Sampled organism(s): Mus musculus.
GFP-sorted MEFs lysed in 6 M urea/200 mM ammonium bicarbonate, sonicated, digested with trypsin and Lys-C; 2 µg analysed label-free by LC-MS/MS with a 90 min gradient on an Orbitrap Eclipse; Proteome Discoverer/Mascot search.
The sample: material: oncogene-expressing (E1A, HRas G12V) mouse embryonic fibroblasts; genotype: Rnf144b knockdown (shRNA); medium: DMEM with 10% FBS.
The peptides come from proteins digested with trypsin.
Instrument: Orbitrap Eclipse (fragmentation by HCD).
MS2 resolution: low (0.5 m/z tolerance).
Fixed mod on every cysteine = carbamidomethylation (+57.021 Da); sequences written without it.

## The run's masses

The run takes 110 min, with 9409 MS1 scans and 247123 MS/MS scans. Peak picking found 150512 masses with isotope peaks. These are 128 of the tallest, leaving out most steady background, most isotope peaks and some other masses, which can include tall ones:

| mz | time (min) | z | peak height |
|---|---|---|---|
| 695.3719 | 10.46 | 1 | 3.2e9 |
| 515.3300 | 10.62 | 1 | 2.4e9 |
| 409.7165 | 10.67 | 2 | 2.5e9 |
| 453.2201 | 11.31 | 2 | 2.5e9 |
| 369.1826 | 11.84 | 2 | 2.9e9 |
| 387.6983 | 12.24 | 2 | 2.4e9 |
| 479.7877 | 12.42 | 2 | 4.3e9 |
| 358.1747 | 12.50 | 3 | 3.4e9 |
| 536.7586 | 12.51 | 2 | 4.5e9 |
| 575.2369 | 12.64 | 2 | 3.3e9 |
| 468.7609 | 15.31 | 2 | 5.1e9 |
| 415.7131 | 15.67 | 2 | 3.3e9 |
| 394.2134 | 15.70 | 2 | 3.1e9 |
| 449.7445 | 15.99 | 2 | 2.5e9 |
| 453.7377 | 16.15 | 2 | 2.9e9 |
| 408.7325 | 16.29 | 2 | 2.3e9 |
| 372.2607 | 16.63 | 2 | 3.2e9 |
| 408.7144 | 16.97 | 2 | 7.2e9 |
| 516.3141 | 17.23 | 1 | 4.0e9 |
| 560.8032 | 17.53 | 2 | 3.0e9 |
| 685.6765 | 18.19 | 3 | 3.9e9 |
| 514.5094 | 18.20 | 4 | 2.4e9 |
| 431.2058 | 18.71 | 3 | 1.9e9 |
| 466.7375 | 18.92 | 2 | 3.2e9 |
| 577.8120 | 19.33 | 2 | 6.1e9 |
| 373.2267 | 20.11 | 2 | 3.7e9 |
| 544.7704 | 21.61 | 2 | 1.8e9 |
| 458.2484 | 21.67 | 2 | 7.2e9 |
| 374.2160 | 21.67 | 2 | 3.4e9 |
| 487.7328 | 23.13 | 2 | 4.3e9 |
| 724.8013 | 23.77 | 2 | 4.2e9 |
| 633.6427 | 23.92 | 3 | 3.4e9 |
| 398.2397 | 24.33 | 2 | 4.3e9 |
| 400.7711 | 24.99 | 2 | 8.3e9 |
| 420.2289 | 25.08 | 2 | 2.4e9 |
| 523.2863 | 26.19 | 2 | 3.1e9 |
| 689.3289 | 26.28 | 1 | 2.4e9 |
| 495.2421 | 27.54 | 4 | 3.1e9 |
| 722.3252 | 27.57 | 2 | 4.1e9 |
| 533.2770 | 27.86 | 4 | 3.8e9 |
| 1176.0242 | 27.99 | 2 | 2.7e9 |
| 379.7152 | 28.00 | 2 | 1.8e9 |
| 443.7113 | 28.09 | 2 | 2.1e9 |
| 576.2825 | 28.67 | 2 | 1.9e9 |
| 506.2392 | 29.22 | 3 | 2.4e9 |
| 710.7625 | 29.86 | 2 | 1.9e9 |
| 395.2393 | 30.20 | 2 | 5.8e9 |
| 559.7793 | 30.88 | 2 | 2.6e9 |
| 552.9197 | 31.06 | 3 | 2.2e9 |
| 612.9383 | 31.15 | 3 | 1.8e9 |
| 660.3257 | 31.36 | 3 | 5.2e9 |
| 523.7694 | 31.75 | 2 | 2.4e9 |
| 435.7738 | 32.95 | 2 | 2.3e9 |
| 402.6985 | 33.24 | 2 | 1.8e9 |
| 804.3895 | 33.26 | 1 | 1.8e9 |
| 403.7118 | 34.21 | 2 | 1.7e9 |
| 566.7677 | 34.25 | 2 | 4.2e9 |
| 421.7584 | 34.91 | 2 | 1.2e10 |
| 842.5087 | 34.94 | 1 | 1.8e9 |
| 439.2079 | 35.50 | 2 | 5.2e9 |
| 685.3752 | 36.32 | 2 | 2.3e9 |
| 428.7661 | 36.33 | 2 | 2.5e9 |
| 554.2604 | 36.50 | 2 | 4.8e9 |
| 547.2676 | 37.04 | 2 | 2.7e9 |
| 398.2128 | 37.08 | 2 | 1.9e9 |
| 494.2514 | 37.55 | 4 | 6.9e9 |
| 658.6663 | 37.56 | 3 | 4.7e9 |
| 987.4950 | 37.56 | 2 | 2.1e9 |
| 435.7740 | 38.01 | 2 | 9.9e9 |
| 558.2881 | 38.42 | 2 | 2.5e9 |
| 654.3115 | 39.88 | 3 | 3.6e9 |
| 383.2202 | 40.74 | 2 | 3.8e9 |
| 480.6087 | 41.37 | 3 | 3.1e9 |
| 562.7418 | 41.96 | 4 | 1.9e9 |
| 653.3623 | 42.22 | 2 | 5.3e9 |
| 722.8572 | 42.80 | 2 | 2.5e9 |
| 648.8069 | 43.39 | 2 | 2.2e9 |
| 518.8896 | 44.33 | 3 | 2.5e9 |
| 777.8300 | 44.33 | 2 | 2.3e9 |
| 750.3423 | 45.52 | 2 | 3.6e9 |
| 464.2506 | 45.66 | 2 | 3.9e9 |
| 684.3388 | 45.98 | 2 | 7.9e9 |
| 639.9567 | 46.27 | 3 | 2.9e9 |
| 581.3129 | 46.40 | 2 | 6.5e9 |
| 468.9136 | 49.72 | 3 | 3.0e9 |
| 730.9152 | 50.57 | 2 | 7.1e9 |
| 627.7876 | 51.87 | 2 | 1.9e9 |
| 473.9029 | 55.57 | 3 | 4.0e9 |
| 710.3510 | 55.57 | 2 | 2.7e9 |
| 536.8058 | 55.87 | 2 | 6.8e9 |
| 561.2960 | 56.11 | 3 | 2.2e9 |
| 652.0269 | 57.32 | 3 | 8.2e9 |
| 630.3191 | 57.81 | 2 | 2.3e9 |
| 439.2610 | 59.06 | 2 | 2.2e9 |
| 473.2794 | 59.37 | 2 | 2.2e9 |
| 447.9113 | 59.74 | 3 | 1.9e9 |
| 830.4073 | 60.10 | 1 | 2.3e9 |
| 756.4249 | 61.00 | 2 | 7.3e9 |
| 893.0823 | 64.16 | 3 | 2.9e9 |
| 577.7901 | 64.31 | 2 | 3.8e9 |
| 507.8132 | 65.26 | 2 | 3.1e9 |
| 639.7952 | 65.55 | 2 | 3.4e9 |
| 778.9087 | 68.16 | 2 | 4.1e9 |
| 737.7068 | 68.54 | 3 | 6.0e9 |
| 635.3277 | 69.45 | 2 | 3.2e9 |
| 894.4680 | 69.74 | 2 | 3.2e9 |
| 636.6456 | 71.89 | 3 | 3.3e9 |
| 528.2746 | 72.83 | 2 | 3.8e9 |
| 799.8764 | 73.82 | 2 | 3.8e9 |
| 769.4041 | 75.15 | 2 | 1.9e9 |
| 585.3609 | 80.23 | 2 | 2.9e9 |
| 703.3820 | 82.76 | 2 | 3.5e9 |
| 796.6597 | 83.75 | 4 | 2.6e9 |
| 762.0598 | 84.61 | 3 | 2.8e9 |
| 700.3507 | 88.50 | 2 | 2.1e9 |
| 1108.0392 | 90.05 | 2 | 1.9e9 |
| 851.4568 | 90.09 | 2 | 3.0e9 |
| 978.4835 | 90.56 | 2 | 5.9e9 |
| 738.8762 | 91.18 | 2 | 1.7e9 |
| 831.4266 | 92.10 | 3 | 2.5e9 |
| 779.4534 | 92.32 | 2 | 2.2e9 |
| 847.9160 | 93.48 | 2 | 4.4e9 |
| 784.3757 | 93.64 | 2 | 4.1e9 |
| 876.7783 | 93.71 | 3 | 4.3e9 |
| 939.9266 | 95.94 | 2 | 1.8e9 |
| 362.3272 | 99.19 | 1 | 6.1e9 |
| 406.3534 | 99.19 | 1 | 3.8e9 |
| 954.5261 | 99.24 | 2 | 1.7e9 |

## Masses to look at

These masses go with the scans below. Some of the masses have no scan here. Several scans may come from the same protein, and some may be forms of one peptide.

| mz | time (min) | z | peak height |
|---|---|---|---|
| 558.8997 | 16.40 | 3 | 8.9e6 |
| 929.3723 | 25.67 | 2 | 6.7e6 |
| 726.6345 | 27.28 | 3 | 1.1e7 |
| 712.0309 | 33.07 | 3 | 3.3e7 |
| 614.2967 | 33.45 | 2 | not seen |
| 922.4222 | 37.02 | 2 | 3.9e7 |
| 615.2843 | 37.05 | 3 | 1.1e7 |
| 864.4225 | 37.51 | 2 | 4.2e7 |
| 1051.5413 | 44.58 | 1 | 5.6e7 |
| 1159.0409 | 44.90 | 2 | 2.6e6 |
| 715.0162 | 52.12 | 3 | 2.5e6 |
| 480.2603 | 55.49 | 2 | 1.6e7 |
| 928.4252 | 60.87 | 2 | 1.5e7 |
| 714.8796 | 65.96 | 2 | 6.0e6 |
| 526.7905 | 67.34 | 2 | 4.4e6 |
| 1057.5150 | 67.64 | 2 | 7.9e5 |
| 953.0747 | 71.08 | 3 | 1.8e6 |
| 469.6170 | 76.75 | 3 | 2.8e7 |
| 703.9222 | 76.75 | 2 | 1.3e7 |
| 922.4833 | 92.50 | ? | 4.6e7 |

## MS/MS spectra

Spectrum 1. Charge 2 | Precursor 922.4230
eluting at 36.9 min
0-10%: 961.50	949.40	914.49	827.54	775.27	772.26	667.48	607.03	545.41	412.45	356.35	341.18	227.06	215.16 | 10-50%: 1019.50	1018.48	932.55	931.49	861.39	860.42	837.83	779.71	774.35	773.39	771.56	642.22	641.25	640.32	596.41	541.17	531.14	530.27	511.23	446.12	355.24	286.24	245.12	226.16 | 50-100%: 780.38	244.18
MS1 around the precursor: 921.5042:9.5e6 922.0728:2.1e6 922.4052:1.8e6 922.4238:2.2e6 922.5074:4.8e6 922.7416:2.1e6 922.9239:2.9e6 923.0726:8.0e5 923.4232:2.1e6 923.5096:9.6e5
Possible sequences:
1. VADPQEGESASPMVSDPK | near certain, 99%
Protein: Tetratricopeptide repeat protein 1 (Ttc1, Q91Z38)
Peak assignments:
ion	m/z
y2-H2O	226.16
y2	244.18
b3	286.24
y3-H2O	341.18
a4	355.24
y4	446.12
b5	511.23
y5	545.41
b6	640.32
y13++	667.48
y7	773.39
y8	860.42
y9	931.49
y10	1018.48

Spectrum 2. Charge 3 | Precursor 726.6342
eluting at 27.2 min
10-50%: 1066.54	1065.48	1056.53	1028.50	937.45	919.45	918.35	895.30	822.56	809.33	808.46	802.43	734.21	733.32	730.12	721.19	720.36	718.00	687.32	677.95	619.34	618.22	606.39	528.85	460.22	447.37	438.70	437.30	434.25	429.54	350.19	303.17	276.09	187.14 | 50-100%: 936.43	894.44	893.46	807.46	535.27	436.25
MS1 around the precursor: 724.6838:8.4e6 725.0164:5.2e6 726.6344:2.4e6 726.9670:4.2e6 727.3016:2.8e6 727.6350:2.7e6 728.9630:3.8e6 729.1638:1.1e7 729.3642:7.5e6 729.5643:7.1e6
Possible sequences:
1. YRNPSN(+0.98)CYGEESNAVCEK | likely, 75%
2. YRN(+0.98)PSNCYGEESNAVCEK | long shot, 20%
The peaks do not settle the modification site.
Protein: Alpha-2-macroglobulin (A2M, Q7SIH1, Bos taurus), a common contaminant
Peak assignments under the best match:
ion	m/z
y2	276.09
b2-NH3	303.17
b3	434.25
y3	436.25
y3 isotope	437.30
b7++	447.37
b8++	528.85
y4	535.27
y5	606.39
b5	618.22
b5 isotope	619.34
y6	720.36
b12++	730.12
b6	733.32
b6 isotope	734.21
y7	807.46
y7 isotope	808.46
b14++	822.56
b7	893.46
b7 isotope	894.44
y8-H2O	918.35
y8	936.43
y8 isotope	937.45
a8	1028.50
b8	1056.53
y9	1065.48

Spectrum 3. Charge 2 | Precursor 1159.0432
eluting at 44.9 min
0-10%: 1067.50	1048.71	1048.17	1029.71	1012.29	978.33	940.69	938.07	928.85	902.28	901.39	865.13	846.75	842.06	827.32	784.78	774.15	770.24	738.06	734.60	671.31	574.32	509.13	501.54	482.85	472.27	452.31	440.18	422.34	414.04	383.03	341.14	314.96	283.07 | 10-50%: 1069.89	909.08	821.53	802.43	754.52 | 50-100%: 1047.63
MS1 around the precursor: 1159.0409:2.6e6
Possible sequences:
1. ADQEGPGVSSENVPESSSSNIVK | very likely, 90%
Protein: Aprataxin and PNK-like factor (Aplf, Q9D842)
Peak assignments:
ion	m/z
y3-H2O	341.14
y7	734.60
b8	754.52
y8	821.53
y18++	909.08
y10	1047.63

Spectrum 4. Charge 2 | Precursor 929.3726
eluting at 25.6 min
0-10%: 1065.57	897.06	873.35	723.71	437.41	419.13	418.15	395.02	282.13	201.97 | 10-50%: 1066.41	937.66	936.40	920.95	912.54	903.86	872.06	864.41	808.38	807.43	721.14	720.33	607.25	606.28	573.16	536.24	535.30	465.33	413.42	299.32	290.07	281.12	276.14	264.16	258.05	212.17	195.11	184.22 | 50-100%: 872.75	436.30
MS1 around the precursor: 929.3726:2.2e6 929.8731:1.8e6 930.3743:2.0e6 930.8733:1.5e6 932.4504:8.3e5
Possible sequences:
1. NPSNCYGEESNAVCEK | near certain, 99%
Protein: Alpha-2-macroglobulin (A2M, Q7SIH1, Bos taurus), a common contaminant
Peak assignments:
ion	m/z
a2	184.22
b2-NH3	195.11
b2	212.17
y2	276.14
b3-H2O	281.12
y3-H2O	418.15
y3-NH3	419.13
y3	436.30
y3 isotope	437.41
y4	535.30
y4 isotope	536.24
b5	573.16
y5	606.28
y5 isotope	607.25
y6	720.33
y7	807.43
y7 isotope	808.38
y15++	872.75
y8	936.40
y9	1065.57

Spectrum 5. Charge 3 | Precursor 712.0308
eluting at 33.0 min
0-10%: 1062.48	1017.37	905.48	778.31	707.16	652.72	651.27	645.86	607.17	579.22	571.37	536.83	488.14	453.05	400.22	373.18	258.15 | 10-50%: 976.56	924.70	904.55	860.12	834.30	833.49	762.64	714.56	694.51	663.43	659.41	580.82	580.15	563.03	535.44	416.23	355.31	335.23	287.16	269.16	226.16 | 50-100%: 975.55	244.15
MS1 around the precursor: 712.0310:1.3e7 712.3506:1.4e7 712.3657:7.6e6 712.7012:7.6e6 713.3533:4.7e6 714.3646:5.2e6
Possible sequences:
1. TGQEYKPGNPSAAAVQTVSTK | near certain, 99%
Protein: Bifunctional glutamate/proline--tRNA ligase (Eprs1, Q8CGC7)
Peak assignments:
ion	m/z
b3-H2O	269.16
b3	287.16
y3	335.23
b4	416.23
y9++	453.05
y5	535.44
b10++	536.83
b11-H2O++ or y12-H2O++	571.37
b5	579.22
b11++ or y12++	580.15
b13++	651.27
y19+++	659.41
y6	663.43
y15++	714.56
y7	762.64
y16++	778.31
y8	833.49
y8 isotope	834.30
y17++	860.12
y9	904.55
y9 isotope	905.48
y18++	924.70
y10	975.55
y10 isotope	976.56
y20++	1017.37
y11	1062.48

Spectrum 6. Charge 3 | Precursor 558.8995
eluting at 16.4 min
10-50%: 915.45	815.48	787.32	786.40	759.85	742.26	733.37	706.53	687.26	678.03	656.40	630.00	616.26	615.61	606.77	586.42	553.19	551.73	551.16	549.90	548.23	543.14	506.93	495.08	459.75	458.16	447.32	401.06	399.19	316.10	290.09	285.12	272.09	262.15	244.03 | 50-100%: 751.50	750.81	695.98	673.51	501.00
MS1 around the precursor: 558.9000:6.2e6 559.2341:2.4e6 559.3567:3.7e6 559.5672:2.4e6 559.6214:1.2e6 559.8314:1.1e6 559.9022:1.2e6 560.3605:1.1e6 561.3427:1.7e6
Possible sequences:
1. GVQCEGEEINCHDK | near certain, 99%
Protein: Non-SMC condensin I complex, subunit G (Ncapg, E9PWG6)
Peak assignments:
ion	m/z
y2	262.15
b3	285.12
y3	399.19
b10-H2O++	549.90
y9++	551.16
precursor-H2O+++	553.19
y10++	616.26
b11-H2O++	630.00
y5	673.51
y11++	695.98
b7-H2O	742.26
y12-H2O++	750.81
y12++	759.85
y6	786.40
y6 isotope	787.32
y7	915.45

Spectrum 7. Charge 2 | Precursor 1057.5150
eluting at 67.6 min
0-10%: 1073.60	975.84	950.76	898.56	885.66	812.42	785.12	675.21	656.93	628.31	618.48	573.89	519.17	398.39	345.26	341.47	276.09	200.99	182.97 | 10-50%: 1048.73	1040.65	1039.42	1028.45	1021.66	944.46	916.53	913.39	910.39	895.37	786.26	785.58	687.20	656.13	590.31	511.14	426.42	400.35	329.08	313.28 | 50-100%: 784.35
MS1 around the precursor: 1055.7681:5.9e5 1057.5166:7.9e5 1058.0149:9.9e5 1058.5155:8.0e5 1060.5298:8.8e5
Possible sequences:
1. SIQAFQQIAVDEPPPEGCK | near certain, 99%
Protein: UDP-glucose:glycoprotein glucosyltransferase 1 (Uggt1, Q6P5E4)
Peak assignments:
ion	m/z
b2-H2O	182.97
b2	200.99
b3	329.08
b4	400.35
a5	519.17
y5	590.31
b6	675.21
y6	687.20
y7	784.35
b7-NH3	786.26
y8-H2O	895.37
b8-H2O	898.56
y8	913.39
b8	916.53
y9	1028.45
precursor-H2O++	1048.73

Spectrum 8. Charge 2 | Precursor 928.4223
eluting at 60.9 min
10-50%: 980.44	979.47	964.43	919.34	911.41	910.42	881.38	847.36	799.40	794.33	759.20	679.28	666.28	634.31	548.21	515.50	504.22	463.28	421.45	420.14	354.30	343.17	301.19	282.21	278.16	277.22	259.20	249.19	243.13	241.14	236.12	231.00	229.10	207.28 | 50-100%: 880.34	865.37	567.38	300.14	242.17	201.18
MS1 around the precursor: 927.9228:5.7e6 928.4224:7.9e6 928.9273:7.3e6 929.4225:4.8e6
Possible sequences:
1. EELQNYDVAQVSDSMK | near certain, 99%
Protein: Protein ecdysoneless homolog (Ecd, Q9CS74)
Peak assignments:
ion	m/z
a2	231.00
b2-H2O	241.14
b2	259.20
y2	278.16
y5	567.38
y6	666.28
y12++	679.28
b6-H2O	759.20
y7	794.33
y14++	799.40
y8-H2O	847.36
y8	865.37
precursor-H2O++	919.34
y9	964.43

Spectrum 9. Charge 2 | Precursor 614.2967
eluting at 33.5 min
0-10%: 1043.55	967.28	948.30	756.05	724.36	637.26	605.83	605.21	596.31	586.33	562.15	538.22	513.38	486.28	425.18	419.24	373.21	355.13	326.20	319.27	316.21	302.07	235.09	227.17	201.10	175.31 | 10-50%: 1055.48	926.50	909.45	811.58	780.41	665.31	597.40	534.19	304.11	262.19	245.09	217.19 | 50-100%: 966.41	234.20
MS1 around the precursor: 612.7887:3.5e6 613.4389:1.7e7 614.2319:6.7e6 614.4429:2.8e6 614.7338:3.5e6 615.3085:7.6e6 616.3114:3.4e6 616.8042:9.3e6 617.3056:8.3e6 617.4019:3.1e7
Possible sequences:
1. TAEDSSVLYSR | near certain, 99%
Protein: Bifunctional glutamate/proline--tRNA ligase (Eprs1, Q8CGC7)
Peak assignments:
ion	m/z
y1	175.31
y2-NH3	245.09
y2	262.19
b3	302.07
y5++	319.27
y3	425.18
b5-H2O	486.28
y4	538.22
precursor-H2O++	605.21
y5	637.26
y6	724.36
y7	811.58
y8-NH3	909.45
y8	926.50
b9-H2O	948.30
b9	966.41
b9 isotope	967.28
y9	1055.48

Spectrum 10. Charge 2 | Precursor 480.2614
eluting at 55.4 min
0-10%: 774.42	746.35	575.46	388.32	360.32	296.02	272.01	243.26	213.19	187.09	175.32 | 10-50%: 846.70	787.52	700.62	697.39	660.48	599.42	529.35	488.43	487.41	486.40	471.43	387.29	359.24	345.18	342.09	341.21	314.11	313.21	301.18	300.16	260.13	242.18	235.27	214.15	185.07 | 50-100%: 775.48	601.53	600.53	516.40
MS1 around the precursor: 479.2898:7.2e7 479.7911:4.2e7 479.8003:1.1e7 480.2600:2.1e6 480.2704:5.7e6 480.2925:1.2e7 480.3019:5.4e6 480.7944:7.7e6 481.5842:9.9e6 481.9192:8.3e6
Possible sequences:
1. ISASQIPSR(+0.98) | toss-up, 45%
2. ISASQ(+0.98)IPSR | long shot, 15%
3. IASSQ(+0.98)IPSR | long shot, 10%
Protein: Integrin alpha-X (Itgax, Q9QXH4), if the peptide is right
Peak assignments under the best match:
ion	m/z
b4-H2O	341.21
y6++	345.18
b4	359.24
precursor-H2O++	471.43
b5	487.41
b6	600.53
y5	601.53
b7	697.39
y8	846.70

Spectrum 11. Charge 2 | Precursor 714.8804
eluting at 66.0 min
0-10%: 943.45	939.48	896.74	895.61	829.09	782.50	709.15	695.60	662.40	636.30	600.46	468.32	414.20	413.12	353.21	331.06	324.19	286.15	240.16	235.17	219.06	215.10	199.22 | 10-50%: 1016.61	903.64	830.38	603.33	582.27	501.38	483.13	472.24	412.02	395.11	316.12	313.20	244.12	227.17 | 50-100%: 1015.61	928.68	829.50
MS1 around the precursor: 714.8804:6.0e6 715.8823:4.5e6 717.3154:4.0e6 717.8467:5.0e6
Possible sequences:
1. AVDQSVLLMRPEA | near certain, 99%
Protein: Alpha-2-macroglobulin (A2M, Q7SIH1, Bos taurus), a common contaminant
Peak assignments:
ion	m/z
y2	219.06
b3	286.15
y3	316.12
b4	414.20
y4	472.24
b5-H2O	483.13
b5	501.38
b6-H2O	582.27
b6	600.46
y5	603.33
y7	829.50
y7 isotope	830.38
y8	928.68
b9-H2O	939.48
y9	1015.61
y9 isotope	1016.61

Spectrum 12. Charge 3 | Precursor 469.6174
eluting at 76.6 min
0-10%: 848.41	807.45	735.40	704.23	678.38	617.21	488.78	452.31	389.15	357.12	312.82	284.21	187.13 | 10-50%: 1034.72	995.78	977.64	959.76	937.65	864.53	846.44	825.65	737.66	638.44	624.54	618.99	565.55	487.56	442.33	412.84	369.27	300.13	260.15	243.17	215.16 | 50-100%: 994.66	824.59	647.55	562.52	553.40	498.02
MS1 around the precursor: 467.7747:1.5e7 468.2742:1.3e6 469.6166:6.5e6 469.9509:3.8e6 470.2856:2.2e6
Possible sequences:
1. LGIEGLSLHNILK | near certain, 99%
Protein: UDP-glucose:glycoprotein glucosyltransferase 1 (Uggt1, Q6P5E4)
Peak assignments:
ion	m/z
y3++	187.13
y2-NH3	243.17
y2	260.15
b3	284.21
y5++	312.82
y6++	369.27
y7++	412.84
a5	442.33
y4	487.56
y9++	498.02
y10++	562.52
b11-H2O++ or b6-H2O	565.55
y11++	618.99
y5	624.54
y12-H2O++	638.44
y12++	647.55
y6	737.66
y7-NH3	807.45
y7	824.59
y7 isotope	825.65
y8	937.65
y9-NH3	977.64
y9	994.66
y9 isotope	995.78
b10	1034.72

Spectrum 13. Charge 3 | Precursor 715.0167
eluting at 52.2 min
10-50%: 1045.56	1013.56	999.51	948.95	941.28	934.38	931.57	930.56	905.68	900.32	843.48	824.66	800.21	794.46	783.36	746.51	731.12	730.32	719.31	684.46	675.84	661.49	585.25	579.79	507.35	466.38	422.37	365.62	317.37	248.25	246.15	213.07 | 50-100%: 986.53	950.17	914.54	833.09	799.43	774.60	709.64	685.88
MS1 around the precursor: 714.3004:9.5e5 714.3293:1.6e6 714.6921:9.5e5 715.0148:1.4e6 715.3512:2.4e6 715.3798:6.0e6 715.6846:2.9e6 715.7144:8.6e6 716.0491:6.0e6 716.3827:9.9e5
Possible sequences:
1. ERVEAVN(+0.98)MAEGIIHDTETK | toss-up, 40%
Protein: Stress-70 protein, mitochondrial (Hspa9, P38647), if the peptide is right
Peak assignments:
ion	m/z
y2	248.25
y6++	365.62
y7++	422.37
y9++	507.35
b5	585.25
b6	684.46
y6 or y13++	730.32
b7	799.43
b15-H2O++	824.66
y7	843.48
b8	930.56
y9	1013.56

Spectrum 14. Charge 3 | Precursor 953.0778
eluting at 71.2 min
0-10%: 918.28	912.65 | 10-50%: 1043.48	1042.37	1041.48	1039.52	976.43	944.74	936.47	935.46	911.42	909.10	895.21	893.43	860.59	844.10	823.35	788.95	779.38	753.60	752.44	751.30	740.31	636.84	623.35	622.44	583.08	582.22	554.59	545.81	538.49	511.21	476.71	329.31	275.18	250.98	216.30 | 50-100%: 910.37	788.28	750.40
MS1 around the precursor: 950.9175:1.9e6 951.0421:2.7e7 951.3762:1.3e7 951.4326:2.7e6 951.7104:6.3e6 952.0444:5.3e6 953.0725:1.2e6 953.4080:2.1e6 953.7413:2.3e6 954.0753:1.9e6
Possible sequences:
1. RGDYMEAESSYSQALQMCPACFQK | near certain, 99%
Protein: Tetratricopeptide repeat protein 1 (Ttc1, Q91Z38)
Peak assignments:
ion	m/z
y2	275.18
b3	329.31
b8++	476.71
y4	582.22
b5	623.35
y6	750.40
y6 isotope	751.30
b6	752.44
b6 isotope	753.60
b14-H2O++	779.38
b14++	788.28
b7	823.35
y7-NH3	893.43
b16++	909.10
y7	910.37
y7 isotope	911.42
b8-NH3	935.46
b8-NH3 isotope	936.47
b9	1039.52
y8	1041.48
y8 isotope	1042.37

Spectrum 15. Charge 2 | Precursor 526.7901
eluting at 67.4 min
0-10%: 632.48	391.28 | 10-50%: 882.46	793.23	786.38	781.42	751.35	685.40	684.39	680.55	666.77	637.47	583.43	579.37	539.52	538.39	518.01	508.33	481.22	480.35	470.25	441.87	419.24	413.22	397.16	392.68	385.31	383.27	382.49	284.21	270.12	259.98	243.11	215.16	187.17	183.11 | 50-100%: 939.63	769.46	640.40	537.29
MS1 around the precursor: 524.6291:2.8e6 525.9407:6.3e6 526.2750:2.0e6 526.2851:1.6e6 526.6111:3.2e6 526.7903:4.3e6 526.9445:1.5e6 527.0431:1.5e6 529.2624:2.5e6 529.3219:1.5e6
Against scan 12, the neutral mass is about 354.26 Da lighter. Recurring here: that scan's b3. Shifted by that mass, divided by the ion's charge: that scan's y5 to 270.12 (y2 here), y6 to 383.27 (y3 here), y7 to 470.25 (y4 here), y9 to 640.40 (y6 here), y11++ to 441.87 (y8++ here).
Possible sequences:
1. LGIEGLSLHN | near certain, 99%
Protein: UDP-glucose:glycoprotein glucosyltransferase 1 (Uggt1, Q6P5E4)
Peak assignments:
ion	m/z
y2	270.12
b3	284.21
y3	383.27
a4 or y7++	385.31
b4	413.22
y8++	441.87
y4	470.25
precursor-H2O++	518.01
b6 or y5	583.43
y6	640.40
y7	769.46
y8	882.46
y9	939.63

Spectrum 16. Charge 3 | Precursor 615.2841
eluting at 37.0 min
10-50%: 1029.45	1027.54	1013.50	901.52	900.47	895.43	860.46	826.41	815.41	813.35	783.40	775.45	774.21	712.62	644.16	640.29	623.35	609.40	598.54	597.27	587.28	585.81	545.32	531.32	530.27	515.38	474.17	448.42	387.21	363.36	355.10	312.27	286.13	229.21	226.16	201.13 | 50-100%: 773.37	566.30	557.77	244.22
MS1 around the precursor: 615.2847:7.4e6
Same neutral mass as scan 1, at another charge and at about the same time. Shared peaks include scan 1's b3, b6, y2, y5, y7 and y8.
Possible sequences:
1. VADPQEGESASPMVSDPK | very likely, 90%
Protein: Tetratricopeptide repeat protein 1 (Ttc1, Q91Z38)
Peak assignments:
ion	m/z
y2-H2O	226.16
y2	244.22
b3	286.13
y7++	387.21
b9-H2O++	448.42
y5	545.32
precursor-H2O+++	609.40
b6-NH3	623.35
b6	640.29
y7	773.37
y7 isotope	774.21
b8	826.41
y8	860.46
b9-H2O	895.43

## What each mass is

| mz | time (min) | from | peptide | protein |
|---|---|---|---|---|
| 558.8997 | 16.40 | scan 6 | GVQCEGEEINCHDK | Ncapg |
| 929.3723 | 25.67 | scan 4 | NPSNCYGEESNAVCEK | A2M of Bos taurus, a contaminant |
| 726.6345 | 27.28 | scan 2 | YRNPSN(+0.98)CYGEESNAVCEK (site uncertain) | A2M of Bos taurus, a contaminant |
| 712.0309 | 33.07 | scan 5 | TGQEYKPGNPSAAAVQTVSTK | Eprs1 |
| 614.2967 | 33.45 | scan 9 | TAEDSSVLYSR | Eprs1 |
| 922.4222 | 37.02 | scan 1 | VADPQEGESASPMVSDPK | Ttc1 |
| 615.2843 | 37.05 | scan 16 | VADPQEGESASPMVSDPK | Ttc1 |
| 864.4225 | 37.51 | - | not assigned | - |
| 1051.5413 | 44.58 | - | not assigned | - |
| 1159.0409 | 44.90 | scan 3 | ADQEGPGVSSENVPESSSSNIVK | Aplf |
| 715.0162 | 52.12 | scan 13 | ERVEAVN(+0.98)MAEGIIHDTETK (only a guess) | Hspa9, if the peptide is right |
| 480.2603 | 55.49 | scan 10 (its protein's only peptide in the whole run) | ISASQIPSR(+0.98) (only a guess) | Itgax, if the peptide is right (rests on one peptide) |
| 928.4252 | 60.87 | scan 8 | EELQNYDVAQVSDSMK | Ecd |
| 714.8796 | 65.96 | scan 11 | AVDQSVLLMRPEA | A2M of Bos taurus, a contaminant |
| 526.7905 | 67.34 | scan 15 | LGIEGLSLHN | Uggt1 |
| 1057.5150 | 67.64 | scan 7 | SIQAFQQIAVDEPPPEGCK | Uggt1 |
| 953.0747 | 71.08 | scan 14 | RGDYMEAESSYSQALQMCPACFQK | Ttc1 |
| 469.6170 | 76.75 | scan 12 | LGIEGLSLHNILK | Uggt1 |
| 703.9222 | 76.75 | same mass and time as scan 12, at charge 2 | LGIEGLSLHNILK | Uggt1 |
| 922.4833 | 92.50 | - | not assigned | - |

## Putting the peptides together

- Scans 1, 14 and 16: 2 peptides of Tetratricopeptide repeat protein 1 (Ttc1, Q91Z38). These scans cover residues 20-37 and 129-152 of its 292 residues.
- Scans 2, 4 and 11: 3 peptides of Alpha-2-macroglobulin (A2M, Q7SIH1, Bos taurus), a common contaminant. These scans cover residues 272-289 and 599-611 of its 1510 residues.
- Scans 5 and 9: 2 peptides of Bifunctional glutamate/proline--tRNA ligase (Eprs1, Q8CGC7). These scans cover residues 746-756 and 795-815 of its 1512 residues.
- Scans 7, 12 and 15: 3 peptides of UDP-glucose:glycoprotein glucosyltransferase 1 (Uggt1, Q6P5E4). These scans cover residues 130-148 and 427-439 of its 1551 residues.